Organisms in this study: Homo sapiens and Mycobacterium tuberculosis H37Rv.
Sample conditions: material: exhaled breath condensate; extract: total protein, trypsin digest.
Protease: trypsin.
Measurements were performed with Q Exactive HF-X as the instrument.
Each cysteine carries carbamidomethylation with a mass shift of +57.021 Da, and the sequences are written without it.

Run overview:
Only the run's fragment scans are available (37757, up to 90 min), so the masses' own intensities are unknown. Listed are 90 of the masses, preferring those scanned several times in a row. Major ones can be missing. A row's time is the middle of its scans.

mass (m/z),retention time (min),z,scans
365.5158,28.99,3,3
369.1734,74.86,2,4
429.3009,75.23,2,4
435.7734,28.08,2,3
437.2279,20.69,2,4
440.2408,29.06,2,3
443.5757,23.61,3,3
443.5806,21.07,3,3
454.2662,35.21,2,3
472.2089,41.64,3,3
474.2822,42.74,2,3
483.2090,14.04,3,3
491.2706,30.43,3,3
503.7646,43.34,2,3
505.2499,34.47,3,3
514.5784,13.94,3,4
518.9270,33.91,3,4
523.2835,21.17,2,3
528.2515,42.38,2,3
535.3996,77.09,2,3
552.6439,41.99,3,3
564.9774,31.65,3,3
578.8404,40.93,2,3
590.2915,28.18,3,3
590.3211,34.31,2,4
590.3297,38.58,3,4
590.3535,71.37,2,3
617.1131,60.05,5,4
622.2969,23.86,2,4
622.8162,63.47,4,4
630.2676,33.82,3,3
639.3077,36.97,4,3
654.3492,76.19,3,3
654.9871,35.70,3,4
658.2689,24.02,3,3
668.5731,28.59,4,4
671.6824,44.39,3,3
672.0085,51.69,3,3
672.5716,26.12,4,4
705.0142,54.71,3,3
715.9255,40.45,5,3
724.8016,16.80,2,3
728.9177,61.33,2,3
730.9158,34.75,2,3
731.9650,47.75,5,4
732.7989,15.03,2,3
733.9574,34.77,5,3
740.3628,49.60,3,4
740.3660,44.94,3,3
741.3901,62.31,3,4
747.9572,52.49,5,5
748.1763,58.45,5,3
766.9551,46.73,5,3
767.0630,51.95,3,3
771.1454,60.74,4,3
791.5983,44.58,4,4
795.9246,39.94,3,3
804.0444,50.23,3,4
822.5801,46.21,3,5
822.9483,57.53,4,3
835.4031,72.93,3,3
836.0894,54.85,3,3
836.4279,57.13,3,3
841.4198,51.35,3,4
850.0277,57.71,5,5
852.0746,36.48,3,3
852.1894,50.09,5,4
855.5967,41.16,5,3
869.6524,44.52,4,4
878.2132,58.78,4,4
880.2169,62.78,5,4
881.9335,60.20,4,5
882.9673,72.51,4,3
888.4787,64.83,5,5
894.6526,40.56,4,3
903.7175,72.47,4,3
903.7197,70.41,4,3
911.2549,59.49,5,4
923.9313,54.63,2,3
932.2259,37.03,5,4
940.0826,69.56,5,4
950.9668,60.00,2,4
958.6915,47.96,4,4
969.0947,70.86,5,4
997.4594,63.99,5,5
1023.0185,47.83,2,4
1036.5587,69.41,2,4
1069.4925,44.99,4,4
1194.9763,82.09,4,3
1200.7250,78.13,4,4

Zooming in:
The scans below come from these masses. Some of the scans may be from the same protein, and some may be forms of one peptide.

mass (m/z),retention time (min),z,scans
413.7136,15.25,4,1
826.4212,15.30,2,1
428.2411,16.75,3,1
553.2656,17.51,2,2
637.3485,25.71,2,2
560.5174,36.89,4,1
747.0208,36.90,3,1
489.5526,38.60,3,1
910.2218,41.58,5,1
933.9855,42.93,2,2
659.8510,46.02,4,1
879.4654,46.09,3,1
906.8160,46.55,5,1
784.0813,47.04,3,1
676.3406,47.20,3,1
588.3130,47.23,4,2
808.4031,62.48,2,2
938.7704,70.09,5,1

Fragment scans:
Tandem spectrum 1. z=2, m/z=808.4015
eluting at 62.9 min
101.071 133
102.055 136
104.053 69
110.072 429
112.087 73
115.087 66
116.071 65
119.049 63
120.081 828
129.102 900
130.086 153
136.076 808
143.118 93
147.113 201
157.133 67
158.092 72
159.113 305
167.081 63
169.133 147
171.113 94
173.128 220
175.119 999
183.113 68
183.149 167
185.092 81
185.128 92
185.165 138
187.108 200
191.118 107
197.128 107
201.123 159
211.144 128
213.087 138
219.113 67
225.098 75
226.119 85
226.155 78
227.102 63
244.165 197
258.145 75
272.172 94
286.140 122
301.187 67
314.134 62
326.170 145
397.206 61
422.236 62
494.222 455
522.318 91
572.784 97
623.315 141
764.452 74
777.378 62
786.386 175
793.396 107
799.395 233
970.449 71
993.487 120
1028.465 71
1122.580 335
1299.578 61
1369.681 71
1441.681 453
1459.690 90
Matches: no peptide assigned

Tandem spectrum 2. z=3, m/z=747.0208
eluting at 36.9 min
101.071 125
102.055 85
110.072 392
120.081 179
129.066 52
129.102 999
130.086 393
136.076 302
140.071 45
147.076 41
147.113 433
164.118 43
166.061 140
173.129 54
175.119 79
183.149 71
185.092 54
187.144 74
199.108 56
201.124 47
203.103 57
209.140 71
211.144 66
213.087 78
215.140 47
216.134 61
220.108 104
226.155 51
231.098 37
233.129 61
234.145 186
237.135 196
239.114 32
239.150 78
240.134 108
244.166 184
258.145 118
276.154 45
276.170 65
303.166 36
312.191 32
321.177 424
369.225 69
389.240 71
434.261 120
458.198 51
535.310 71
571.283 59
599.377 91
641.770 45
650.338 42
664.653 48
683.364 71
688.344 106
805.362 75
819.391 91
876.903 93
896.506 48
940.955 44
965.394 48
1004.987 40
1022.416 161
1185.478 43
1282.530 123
Matches:
1. TEQKDFDGRSEFAYGSFVR (prob. 0.90)
Protein: Alpha-crystallin (hspX, P9WMK1, Mycobacterium tuberculosis)
Ions assigned:
Q immonium 101.07
E immonium 102.06
F immonium 120.08
Y immonium 136.08
y1 175.12
a2 203.10
b2-H2O 213.09
b2 231.10
y12(2+) 688.34
y14(2+) 819.39
y15(2+) 876.90
y16(2+) 940.96
y17(2+) 1004.99
Further peaks fit a co-eluting peptide: NTQNLLQM(+15.99)PYGCGEQNMAR, charge 3, m/z 747.67; its peaks: b4 458.20, b5 571.28, y7 805.36, y8 965.39, y9 1022.42, y10 1185.48, y11 1282.53

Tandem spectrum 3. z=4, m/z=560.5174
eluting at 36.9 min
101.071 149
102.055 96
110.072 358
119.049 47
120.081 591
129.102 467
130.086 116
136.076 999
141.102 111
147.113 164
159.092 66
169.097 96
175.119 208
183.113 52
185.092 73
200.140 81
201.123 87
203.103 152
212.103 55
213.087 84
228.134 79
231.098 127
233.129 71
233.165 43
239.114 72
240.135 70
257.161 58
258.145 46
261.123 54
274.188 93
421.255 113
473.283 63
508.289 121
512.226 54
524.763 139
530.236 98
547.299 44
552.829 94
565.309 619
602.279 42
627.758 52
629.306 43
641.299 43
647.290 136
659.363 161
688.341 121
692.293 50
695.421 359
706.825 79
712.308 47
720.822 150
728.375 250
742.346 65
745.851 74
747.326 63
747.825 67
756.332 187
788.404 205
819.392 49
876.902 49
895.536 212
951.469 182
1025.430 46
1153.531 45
Same neutral mass as scan 2, at another charge and at about the same time. Recurring here: that scan's b2, y1, y12(2+), y14(2+) and y15(2+).
Matches:
1. TEQKDFDGRSEFAYGSFVR (prob. 0.99)
Protein: Alpha-crystallin (hspX, P9WMK1, Mycobacterium tuberculosis)
Ions assigned:
Q immonium 101.07
E immonium 102.06
F immonium 120.08
Y immonium 136.08
y1 175.12
a2 203.10
b2-H2O 213.09
b2 231.10
y2-NH3 257.16
y2 274.19
y3 421.26
y4 508.29
y5-H2O 547.30
y5 565.31
b5 602.28
b11(2+) 647.29
y12(2+) 688.34
b12-NH3(2+) 712.31
b12(2+) 720.82
y6 728.38
y13(2+) 745.85
b13-NH3(2+) 747.83
y14(2+) 819.39
y15(2+) 876.90
Further peaks fit a co-eluting peptide: APYEWGQLR, charge 2, m/z 560.28; its peaks: b2 169.10, y4 473.28, y5 659.36, y6 788.40, y7 951.47

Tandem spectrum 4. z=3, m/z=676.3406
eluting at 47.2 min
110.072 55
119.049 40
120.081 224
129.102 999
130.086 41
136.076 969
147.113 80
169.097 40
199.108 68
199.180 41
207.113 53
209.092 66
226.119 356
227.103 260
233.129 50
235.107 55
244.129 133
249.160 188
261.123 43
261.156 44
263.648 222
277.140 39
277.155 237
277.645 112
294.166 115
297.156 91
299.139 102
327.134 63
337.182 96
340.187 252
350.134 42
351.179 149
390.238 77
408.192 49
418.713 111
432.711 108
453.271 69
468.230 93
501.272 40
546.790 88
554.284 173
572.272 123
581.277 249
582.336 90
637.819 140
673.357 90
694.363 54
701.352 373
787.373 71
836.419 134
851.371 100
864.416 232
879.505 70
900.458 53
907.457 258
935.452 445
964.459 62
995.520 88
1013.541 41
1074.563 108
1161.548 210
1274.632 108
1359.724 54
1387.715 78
Matches: no peptide assigned

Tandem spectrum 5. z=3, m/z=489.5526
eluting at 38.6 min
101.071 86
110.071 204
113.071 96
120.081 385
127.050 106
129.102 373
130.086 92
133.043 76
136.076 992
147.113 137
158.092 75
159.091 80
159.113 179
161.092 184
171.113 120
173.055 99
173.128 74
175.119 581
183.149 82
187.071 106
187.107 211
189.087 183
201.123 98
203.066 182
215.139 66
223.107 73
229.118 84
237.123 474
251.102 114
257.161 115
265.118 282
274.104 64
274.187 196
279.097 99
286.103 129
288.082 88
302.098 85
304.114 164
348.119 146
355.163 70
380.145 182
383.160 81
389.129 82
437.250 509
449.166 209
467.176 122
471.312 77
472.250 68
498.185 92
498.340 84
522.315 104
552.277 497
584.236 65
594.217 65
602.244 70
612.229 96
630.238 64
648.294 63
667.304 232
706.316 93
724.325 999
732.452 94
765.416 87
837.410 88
Matches:
1. TYDSYLGDDYVR (prob. 0.99)
Ions assigned:
Y immonium 136.08
y1-NH3 158.09
internal LG 171.11
internal GD 173.06
y1 175.12
internal DS 203.07
internal SY-CO 223.11
a2 237.12
internal SY 251.10
y2-NH3 257.16
b2 265.12
y2 274.19
internal YD 279.10
internal GDD 288.08
b3 380.15
y3 437.25
b4-H2O 449.17
b4 467.18
y4 552.28
a5 602.24
b5-H2O 612.23
b5 630.24
y5 667.30
y6-H2O 706.32
y6 724.33
y7 837.41

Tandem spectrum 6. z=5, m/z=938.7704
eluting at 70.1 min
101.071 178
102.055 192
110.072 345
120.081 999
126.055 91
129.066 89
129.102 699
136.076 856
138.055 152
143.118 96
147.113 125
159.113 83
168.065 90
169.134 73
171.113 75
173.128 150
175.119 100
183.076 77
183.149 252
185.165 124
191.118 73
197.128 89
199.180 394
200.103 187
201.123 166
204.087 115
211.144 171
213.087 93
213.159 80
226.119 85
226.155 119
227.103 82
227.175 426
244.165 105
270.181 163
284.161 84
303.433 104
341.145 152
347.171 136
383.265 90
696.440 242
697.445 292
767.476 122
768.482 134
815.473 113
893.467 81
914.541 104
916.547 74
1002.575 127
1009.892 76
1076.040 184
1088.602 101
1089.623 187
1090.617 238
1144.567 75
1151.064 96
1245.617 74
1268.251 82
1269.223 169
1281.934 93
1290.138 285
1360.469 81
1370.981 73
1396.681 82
Matches: no confident match

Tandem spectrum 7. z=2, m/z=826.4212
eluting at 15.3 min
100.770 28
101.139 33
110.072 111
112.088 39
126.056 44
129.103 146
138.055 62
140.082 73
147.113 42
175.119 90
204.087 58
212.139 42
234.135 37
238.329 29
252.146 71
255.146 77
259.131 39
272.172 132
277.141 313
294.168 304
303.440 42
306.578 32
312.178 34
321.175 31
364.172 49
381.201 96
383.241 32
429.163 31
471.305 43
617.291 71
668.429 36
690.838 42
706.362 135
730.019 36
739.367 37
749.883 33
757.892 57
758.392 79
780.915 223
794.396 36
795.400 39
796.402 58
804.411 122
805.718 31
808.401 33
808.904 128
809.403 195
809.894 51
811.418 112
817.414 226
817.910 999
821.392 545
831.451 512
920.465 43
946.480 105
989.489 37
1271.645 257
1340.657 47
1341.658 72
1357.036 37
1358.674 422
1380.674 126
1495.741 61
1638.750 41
Matches:
1. HRSPVEDVCTAKPR (prob. 0.99)
Ions assigned:
H immonium 110.07
R-NH3 immonium 112.09
y1 175.12
y2-NH3 255.15
y2 272.17
b2-NH3 277.14
b2 294.17
b3-NH3 364.17
b3 381.20
y3-NH3 383.24
y4 471.31
b12(2+) 690.84
b6 706.36
b13(2+) 739.37
y13(2+) 757.89
y13(2+) M+1 758.39
precursor-H2O(2+) 817.41
precursor-NH3(2+) 817.91
b7 821.39
y7 831.45
b8 920.47
y8 946.48
y11 1271.65
y12-H2O 1340.66
y12-NH3 1341.66
y12 1358.67
b12 1380.67

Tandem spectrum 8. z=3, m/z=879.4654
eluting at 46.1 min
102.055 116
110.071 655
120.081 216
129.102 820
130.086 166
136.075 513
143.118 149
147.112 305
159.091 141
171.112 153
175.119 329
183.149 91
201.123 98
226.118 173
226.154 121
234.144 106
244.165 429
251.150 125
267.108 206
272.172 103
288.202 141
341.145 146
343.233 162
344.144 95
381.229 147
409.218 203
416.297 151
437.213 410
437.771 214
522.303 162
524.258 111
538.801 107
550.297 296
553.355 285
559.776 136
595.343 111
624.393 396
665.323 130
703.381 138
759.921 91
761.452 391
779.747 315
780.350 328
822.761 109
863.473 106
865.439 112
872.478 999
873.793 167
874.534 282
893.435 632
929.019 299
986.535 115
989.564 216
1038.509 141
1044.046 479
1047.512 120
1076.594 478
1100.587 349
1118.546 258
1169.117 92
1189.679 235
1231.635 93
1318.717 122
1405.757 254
Matches:
1. AVEHLDDLPGALSELSDLHAHKLR (prob. 0.99)
Ions assigned:
E immonium 102.06
H immonium 110.07
a2 143.12
b2 171.11
y1 175.12
internal LS 201.12
internal PGA 226.12
internal HL 251.15
internal EH 267.11
y2 288.20
internal LDD 344.14
y6(2+) 381.23
a4 409.22
y3 416.30
b4 437.21
y7(2+) 437.77
a5 522.30
b10(2+) 524.26
y9(2+) 538.80
b5 550.30
y4 553.36
b11(2+) 559.78
y10(2+) 595.34
y5 624.39
b6 665.32
y12(2+) 703.38
y13(2+) 759.92
y6 761.45
y21(3+) 779.75
b7 780.35
y22(3+) 822.76
y16-H2O(2+) 863.47
a8 865.44
y16(2+) 872.48
precursor-NH3(3+) 873.79
y7 874.53
b8 893.44
y17(2+) 929.02
y18(2+) 986.54
y8 989.56
y19(2+) 1044.05
b10 1047.51
y9 1076.59
y20(2+) 1100.59
b11 1118.55
y21(2+) 1169.12
y10 1189.68
b12 1231.64
y11 1318.72
y12 1405.76

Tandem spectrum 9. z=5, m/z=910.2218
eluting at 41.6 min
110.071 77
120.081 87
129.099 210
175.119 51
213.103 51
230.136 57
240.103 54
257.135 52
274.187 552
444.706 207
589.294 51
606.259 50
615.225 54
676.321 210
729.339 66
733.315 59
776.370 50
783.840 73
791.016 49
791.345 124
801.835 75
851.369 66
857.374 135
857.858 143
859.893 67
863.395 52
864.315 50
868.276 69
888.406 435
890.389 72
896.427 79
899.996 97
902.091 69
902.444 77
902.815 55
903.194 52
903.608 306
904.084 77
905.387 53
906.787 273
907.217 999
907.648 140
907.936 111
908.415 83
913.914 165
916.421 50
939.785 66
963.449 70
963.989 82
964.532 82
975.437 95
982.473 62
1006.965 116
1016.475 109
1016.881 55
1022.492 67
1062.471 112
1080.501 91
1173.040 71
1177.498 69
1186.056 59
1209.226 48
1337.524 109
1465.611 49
Matches:
1. QQTQHAVEGDCDIHVLKQDGQFSVLFTKCDSSPDSAEDVR (prob. 0.99)
Ions assigned:
H immonium 110.07
F immonium 120.08
y1 175.12
y2 274.19
y8(2+) 444.71
y5 589.29
b5-NH3 606.26
internal PDSAED 615.23
y6 676.32
y13(2+) 733.32
b7-NH3 776.37
y14(2+) 783.84
y7 791.35
b14-NH3(2+) 801.84
b15-NH3(2+) 851.37
y15(2+) 857.37
y23(3+) 863.40
y8 888.41
y16(2+) 913.91
b16(2+) 916.42
y17(2+) 963.45
y9 975.44
y18(2+) 1006.97
y27(3+) 1022.49
y10 1062.47
y19(2+) 1080.50
y21(2+) 1173.04
y11 1177.50
y32(3+) 1209.23
y12 1337.52
y13 1465.61

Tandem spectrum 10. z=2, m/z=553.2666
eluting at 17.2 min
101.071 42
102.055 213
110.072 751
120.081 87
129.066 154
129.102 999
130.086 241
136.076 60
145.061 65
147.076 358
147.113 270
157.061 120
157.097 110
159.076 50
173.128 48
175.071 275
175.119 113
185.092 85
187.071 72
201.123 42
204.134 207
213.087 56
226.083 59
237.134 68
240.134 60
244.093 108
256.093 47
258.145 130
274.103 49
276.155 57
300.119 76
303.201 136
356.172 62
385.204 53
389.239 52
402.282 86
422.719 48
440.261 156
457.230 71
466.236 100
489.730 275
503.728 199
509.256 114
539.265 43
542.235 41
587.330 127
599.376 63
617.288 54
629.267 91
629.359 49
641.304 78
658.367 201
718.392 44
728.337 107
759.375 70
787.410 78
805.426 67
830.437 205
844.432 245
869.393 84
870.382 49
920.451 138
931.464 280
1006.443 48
Matches:
1. SSSGEAFHVGK (prob. 0.99)
Ions assigned:
E immonium 102.06
H immonium 110.07
F immonium 120.08
y1-H2O 129.10
y1-NH3 130.09
internal SG 145.06
a2 147.08
y1 147.11
b2-H2O 157.06
internal VG 157.10
internal GE-CO 159.08
b2 175.07
internal GE 187.07
y2 204.13
internal HV 237.13
b3-H2O 244.09
internal SGE-H2O 256.09
internal SGE 274.10
y3 303.20
internal AFH 356.17
y7-H2O(2+) 385.20
y8(2+) 422.72
y4 440.26
y9-H2O(2+) 457.23
y9(2+) 466.24
y5 587.33
y6 658.37
y7 787.41
y8 844.43
y9 931.46

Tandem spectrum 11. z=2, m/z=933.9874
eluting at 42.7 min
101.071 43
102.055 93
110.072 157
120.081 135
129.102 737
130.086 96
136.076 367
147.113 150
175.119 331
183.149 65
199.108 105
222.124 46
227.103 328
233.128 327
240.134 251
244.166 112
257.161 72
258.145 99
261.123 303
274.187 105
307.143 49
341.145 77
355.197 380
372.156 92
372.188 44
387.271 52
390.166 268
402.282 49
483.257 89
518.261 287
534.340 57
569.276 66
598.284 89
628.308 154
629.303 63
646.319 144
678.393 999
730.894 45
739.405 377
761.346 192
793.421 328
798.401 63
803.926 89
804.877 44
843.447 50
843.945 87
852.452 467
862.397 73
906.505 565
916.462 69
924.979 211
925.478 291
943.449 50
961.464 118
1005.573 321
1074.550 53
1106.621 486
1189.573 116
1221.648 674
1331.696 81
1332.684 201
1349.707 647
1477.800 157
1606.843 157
Matches:
1. YPEKQDTVIDGSFIVR (prob. 0.50)
2. YPEKQDTVLDGSFIVR (prob. 0.50)
These differ only by I and L, which have the same mass.
Ions assigned under the best match:
Q immonium 101.07
E immonium 102.06
F immonium 120.08
Y immonium 136.08
y1 175.12
internal PE-CO 199.11
internal PE 227.10
a2 233.13
internal EK-H2O 240.13
y2-NH3 257.16
internal EK 258.15
b2 261.12
y2 274.19
internal PEK 355.20
b3-H2O 372.16
internal KQD 372.19
y3 387.27
b3 390.17
internal PEKQ 483.26
b4 518.26
y4 534.34
internal PEKQD 598.28
b5-H2O 628.31
b5 646.32
y6 678.39
y13-NH3(2+) 730.89
y13(2+) 739.41
b6 761.35
y7 793.42
y14(2+) 803.93
y15-H2O(2+) 843.45
y15-NH3(2+) 843.95
y15(2+) 852.45
b7 862.40
y8 906.51
precursor-H2O(2+) 924.98
precursor-NH3(2+) 925.48
b8-H2O 943.45
b8 961.46
y9 1005.57
b9 1074.55
y10 1106.62
b10 1189.57
y11 1221.65
y12-H2O 1331.70
y12-NH3 1332.68
y12 1349.71
y13 1477.80
y14 1606.84

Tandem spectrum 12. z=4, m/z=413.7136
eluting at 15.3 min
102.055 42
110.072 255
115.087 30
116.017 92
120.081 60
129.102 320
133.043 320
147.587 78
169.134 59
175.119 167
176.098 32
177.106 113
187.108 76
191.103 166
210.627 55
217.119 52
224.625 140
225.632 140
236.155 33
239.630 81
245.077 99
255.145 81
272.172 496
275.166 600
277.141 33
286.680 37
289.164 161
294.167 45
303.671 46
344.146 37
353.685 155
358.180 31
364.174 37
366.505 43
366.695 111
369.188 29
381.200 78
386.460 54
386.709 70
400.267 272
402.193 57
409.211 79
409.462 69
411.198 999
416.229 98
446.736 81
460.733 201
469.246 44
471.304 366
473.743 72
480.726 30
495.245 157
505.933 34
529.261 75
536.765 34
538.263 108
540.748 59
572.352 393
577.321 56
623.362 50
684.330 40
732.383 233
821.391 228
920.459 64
The same neutral mass as scan 7, at another charge and at about the same time. Recurring here: scan 7's b2, b3, b7, b8, y1, y2 and y4.
Matches:
1. HRSPVEDVCTAKPR (prob. 0.99)
Ions assigned:
E immonium 102.06
H immonium 110.07
C(cam) immonium 133.04
b2(2+) 147.59
y1 175.12
b3(2+) 191.10
y4(2+) 236.16
b4(2+) 239.63
internal ED 245.08
y2-NH3 255.15
y2 272.17
b2-NH3 277.14
y5(2+) 286.68
b5(2+) 289.16
b2 294.17
internal VED 344.15
b6(2+) 353.69
y6-NH3(2+) 358.18
b3-NH3 364.17
y6(2+) 366.70
b3 381.20
y3 400.27
b7-H2O(2+) 402.19
precursor-H2O(4+) 409.21
precursor-NH3(4+) 409.46
b7(2+) 411.20
y7(2+) 416.23
b8(2+) 460.73
y4 471.30
y8(2+) 473.74
y9-H2O(2+) 529.26
y9(2+) 538.26
b9(2+) 540.75
y5 572.35
b5 577.32
y6 732.38
b7 821.39
b8 920.46

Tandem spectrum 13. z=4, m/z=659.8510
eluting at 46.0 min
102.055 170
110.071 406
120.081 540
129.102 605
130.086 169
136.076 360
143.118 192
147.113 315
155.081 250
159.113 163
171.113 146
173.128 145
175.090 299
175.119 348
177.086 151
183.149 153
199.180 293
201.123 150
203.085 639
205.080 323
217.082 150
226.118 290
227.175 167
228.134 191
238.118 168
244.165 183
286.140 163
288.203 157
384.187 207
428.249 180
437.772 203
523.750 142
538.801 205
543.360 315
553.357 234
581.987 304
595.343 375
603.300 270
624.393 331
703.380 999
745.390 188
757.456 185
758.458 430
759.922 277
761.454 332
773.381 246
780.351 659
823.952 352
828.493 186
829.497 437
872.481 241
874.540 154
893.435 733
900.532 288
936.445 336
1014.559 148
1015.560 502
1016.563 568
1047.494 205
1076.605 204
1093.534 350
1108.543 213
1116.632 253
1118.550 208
The same neutral mass as scan 8, at another charge and at about the same time. The peaks in common include scan 8's y7, y7(2+), y9, y9(2+), y10(2+), y12(2+), y13(2+) and y16(2+).
Matches:
1. AVEHLDDLPGALSELSDLHAHKLR (prob. 0.99)
Ions assigned:
E immonium 102.06
H immonium 110.07
a2 143.12
b2 171.11
y1 175.12
internal PGA 226.12
y2 288.20
y7(2+) 437.77
y9(2+) 538.80
y4 553.36
y16(3+) 581.99
y10(2+) 595.34
y5 624.39
y12(2+) 703.38
y13(2+) 759.92
y6 761.45
b7 780.35
y15(2+) 823.95
y16(2+) 872.48
y7 874.54
b8 893.44
y9 1076.61
b11 1118.55
Further peaks fit a co-eluting peptide: MAVDAAVDGVVIR, charge 2, m/z 658.36; its peaks: b2 203.09, y5 543.36, y7 757.46, y8 828.49, y10 1014.56

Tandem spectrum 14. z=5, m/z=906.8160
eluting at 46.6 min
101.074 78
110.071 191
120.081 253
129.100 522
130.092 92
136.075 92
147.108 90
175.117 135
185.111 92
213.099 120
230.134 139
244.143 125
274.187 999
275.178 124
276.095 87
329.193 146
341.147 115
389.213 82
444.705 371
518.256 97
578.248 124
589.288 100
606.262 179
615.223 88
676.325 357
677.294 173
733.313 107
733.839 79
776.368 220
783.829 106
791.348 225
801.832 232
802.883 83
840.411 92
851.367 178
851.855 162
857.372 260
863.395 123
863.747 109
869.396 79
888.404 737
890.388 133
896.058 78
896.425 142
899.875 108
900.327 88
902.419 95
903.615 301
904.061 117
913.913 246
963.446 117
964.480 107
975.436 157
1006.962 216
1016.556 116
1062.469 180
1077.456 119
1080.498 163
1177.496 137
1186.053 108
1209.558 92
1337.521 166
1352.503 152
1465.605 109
Relative to scan 9, this peptide measures about 17.03 Da lighter. The peaks in common include scan 9's y12, y14(2+), y15(2+), y16(2+), y17(2+), y18(2+), y19(2+) and y23(3+).
Matches:
1. (-17.03)-QQTQHAVEGDCDIHVLKQDGQFSVLFTKCDSSPDSAEDVR (prob. 0.99)
Ions assigned:
H immonium 110.07
F immonium 120.08
y1 175.12
y2 274.19
b3 341.15
y3 389.21
y8(2+) 444.71
y4 518.26
y5 589.29
b5 606.26
internal PDSAED 615.22
y6 676.33
b6 677.29
b7 776.37
y14(2+) 783.83
y7 791.35
b14(2+) 801.83
b15(2+) 851.37
y15(2+) 857.37
y23(3+) 863.40
y8 888.40
y16(2+) 913.91
y17(2+) 963.45
y9 975.44
y18(2+) 1006.96
y10 1062.47
b10 1077.46
y19(2+) 1080.50
y11 1177.50
y12 1337.52
b12 1352.50
b13 1465.61

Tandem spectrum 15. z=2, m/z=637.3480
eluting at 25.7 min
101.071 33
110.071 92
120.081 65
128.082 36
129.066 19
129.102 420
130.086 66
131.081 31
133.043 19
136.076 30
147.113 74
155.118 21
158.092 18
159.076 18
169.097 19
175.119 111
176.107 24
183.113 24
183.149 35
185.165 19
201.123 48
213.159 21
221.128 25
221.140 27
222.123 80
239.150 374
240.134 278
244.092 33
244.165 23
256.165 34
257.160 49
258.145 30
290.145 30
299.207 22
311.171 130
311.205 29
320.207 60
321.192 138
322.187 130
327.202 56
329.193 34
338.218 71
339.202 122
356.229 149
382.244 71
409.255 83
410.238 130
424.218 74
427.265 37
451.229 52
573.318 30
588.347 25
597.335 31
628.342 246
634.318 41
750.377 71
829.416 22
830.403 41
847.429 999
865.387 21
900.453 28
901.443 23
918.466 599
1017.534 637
Matches:
1. QKVAPLGEEFR (prob. 0.99)
Ions assigned:
a1 101.07
F immonium 120.08
y1-NH3 158.09
internal AP 169.10
y1 175.12
b2-H2O 239.15
b2-NH3 240.13
b2 257.16
internal KVA 299.21
y2 322.19
b3-H2O 338.22
b3-NH3 339.20
b3 356.23
b4-H2O 409.26
b4-NH3 410.24
y7(2+) 424.22
b4 427.27
y3 451.23
y10(2+) 573.32
precursor-H2O(2+) 628.34
y6 750.38
y7-H2O 829.42
y7-NH3 830.40
y7 847.43
y8-H2O 900.45
y8-NH3 901.44
y8 918.47
y9 1017.53

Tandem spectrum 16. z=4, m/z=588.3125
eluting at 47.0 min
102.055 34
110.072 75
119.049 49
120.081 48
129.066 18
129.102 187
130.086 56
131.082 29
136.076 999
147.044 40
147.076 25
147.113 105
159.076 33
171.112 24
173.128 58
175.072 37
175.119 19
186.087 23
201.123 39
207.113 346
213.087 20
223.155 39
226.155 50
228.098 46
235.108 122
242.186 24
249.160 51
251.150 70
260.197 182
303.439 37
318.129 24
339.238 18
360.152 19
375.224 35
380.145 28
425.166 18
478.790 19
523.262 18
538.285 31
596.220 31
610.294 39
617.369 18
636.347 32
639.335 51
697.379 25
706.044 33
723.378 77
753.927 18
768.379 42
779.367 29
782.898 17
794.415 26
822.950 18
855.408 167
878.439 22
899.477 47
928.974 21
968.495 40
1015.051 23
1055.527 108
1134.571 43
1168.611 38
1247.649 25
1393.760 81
Matches:
1. YASSANLHLPKLSISETYDLK (prob. 0.99)
Ions assigned:
E immonium 102.06
H immonium 110.07
y1-H2O 129.10
y1-NH3 130.09
internal AS-CO 131.08
Y immonium 136.08
internal SS-CO 147.08
y1 147.11
internal AS 159.08
internal LS-CO 173.13
internal SS 175.07
internal AN 186.09
internal LS 201.12
a2 207.11
internal LH-CO 223.16
internal PK 226.16
b2 235.11
y2-H2O 242.19
internal LH 251.15
y2 260.20
internal SET 318.13
internal LPK 339.24
internal SSAN 360.15
y3 375.22
internal TYD 380.15
y4 538.29
y5 639.34
y12(2+) 697.38
y19(3+) 706.04
y13(2+) 753.93
y6 768.38
y7 855.41
y8 968.50
y18(2+) 1015.05
y9 1055.53
y10 1168.61
y12 1393.76

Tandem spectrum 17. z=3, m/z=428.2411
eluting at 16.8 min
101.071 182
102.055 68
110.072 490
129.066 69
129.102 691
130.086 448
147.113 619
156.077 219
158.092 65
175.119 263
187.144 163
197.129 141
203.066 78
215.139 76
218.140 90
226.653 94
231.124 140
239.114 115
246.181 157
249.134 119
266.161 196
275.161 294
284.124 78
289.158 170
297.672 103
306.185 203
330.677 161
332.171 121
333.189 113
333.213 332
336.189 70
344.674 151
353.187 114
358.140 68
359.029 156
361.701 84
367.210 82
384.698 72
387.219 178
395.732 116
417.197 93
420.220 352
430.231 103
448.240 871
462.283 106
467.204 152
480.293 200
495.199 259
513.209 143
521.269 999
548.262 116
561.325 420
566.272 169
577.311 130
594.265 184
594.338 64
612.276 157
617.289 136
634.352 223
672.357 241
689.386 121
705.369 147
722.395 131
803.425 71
Matches:
1. KHTLNQIDSVK (prob. 0.99)
Ions assigned:
Q immonium 101.07
H immonium 110.07
y1-H2O 129.10
y1-NH3 130.09
y1 147.11
internal TL-CO 187.14
internal TL-H2O 197.13
internal DS 203.07
internal TL 215.14
internal HT 239.11
y2 246.18
b2-NH3 249.13
b2 266.16
b5-NH3(2+) 289.16
b5(2+) 297.67
y3 333.21
y6-H2O(2+) 336.19
b6-NH3(2+) 353.19
b6(2+) 361.70
b3 367.21
y4-H2O 430.23
y4 448.24
b4-H2O 462.28
b4 480.29
y5 561.33
b5-NH3 577.31
b5 594.34
y6-NH3 672.36
y6 689.39
b6-NH3 705.37
b6 722.40
y7 803.43

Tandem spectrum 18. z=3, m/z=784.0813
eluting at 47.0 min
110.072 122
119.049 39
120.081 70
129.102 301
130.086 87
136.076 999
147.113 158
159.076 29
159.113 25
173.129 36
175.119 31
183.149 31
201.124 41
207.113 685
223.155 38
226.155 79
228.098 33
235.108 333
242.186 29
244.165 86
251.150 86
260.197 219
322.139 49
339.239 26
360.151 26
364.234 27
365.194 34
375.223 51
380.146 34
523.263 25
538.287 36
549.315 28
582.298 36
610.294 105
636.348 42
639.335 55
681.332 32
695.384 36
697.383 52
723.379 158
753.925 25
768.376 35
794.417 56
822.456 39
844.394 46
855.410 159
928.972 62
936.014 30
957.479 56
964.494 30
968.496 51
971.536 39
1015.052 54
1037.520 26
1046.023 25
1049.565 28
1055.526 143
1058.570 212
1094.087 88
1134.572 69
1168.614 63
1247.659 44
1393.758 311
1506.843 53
Same neutral mass as scan 16, in a different charge state and at about the same time. Recurring here: scan 16's y7, y8, y9, y10, y12, y12(2+), y13(2+) and y18(2+).
Matches:
1. YASSANLHLPKLSISETYDLK (prob. 0.99)
Ions assigned:
H immonium 110.07
y1-H2O 129.10
y1-NH3 130.09
Y immonium 136.08
y1 147.11
internal AS 159.08
internal LS-CO 173.13
internal LS 201.12
a2 207.11
internal LH-CO 223.16
internal PK 226.16
b2 235.11
y2-H2O 242.19
internal LH 251.15
y2 260.20
b3 322.14
internal LPK 339.24
internal SSAN 360.15
internal LHL 364.23
internal NLH 365.19
y3 375.22
internal TYD 380.15
y4 538.29
y5 639.34
y12(2+) 697.38
y13(2+) 753.93
y6 768.38
y14(2+) 822.46
b8 844.39
y7 855.41
y16(2+) 936.01
b9 957.48
y8 968.50
y17(2+) 971.54
y18(2+) 1015.05
b19(2+) 1046.02
y19-H2O(2+) 1049.57
y9 1055.53
y19(2+) 1058.57
y20(2+) 1094.09
y10 1168.61
y12 1393.76
y13 1506.84

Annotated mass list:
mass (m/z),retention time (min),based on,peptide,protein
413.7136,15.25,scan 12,HRSPVEDVCTAKPR,-
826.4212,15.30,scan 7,HRSPVEDVCTAKPR,-
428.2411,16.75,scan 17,KHTLNQIDSVK,-
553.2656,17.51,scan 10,SSSGEAFHVGK,-
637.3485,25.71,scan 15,QKVAPLGEEFR,-
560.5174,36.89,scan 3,TEQKDFDGRSEFAYGSFVR,hspX
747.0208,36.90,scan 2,TEQKDFDGRSEFAYGSFVR,hspX
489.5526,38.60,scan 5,TYDSYLGDDYVR,-
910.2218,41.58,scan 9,QQTQHAVEGDCDIHVLKQDGQFSVLFTKCDSSPDSAEDVR,-
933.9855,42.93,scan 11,YPEKQDTVIDGSFIVR (I or L uncertain),-
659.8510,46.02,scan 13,AVEHLDDLPGALSELSDLHAHKLR,-
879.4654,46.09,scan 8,AVEHLDDLPGALSELSDLHAHKLR,-
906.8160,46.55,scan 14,(-17.03)-QQTQHAVEGDCDIHVLKQDGQFSVLFTKCDSSPDSAEDVR,-
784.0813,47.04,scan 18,YASSANLHLPKLSISETYDLK,-
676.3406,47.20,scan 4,unknown,-
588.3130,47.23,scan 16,YASSANLHLPKLSISETYDLK,-
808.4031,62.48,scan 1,unknown,-
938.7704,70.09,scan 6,unknown,-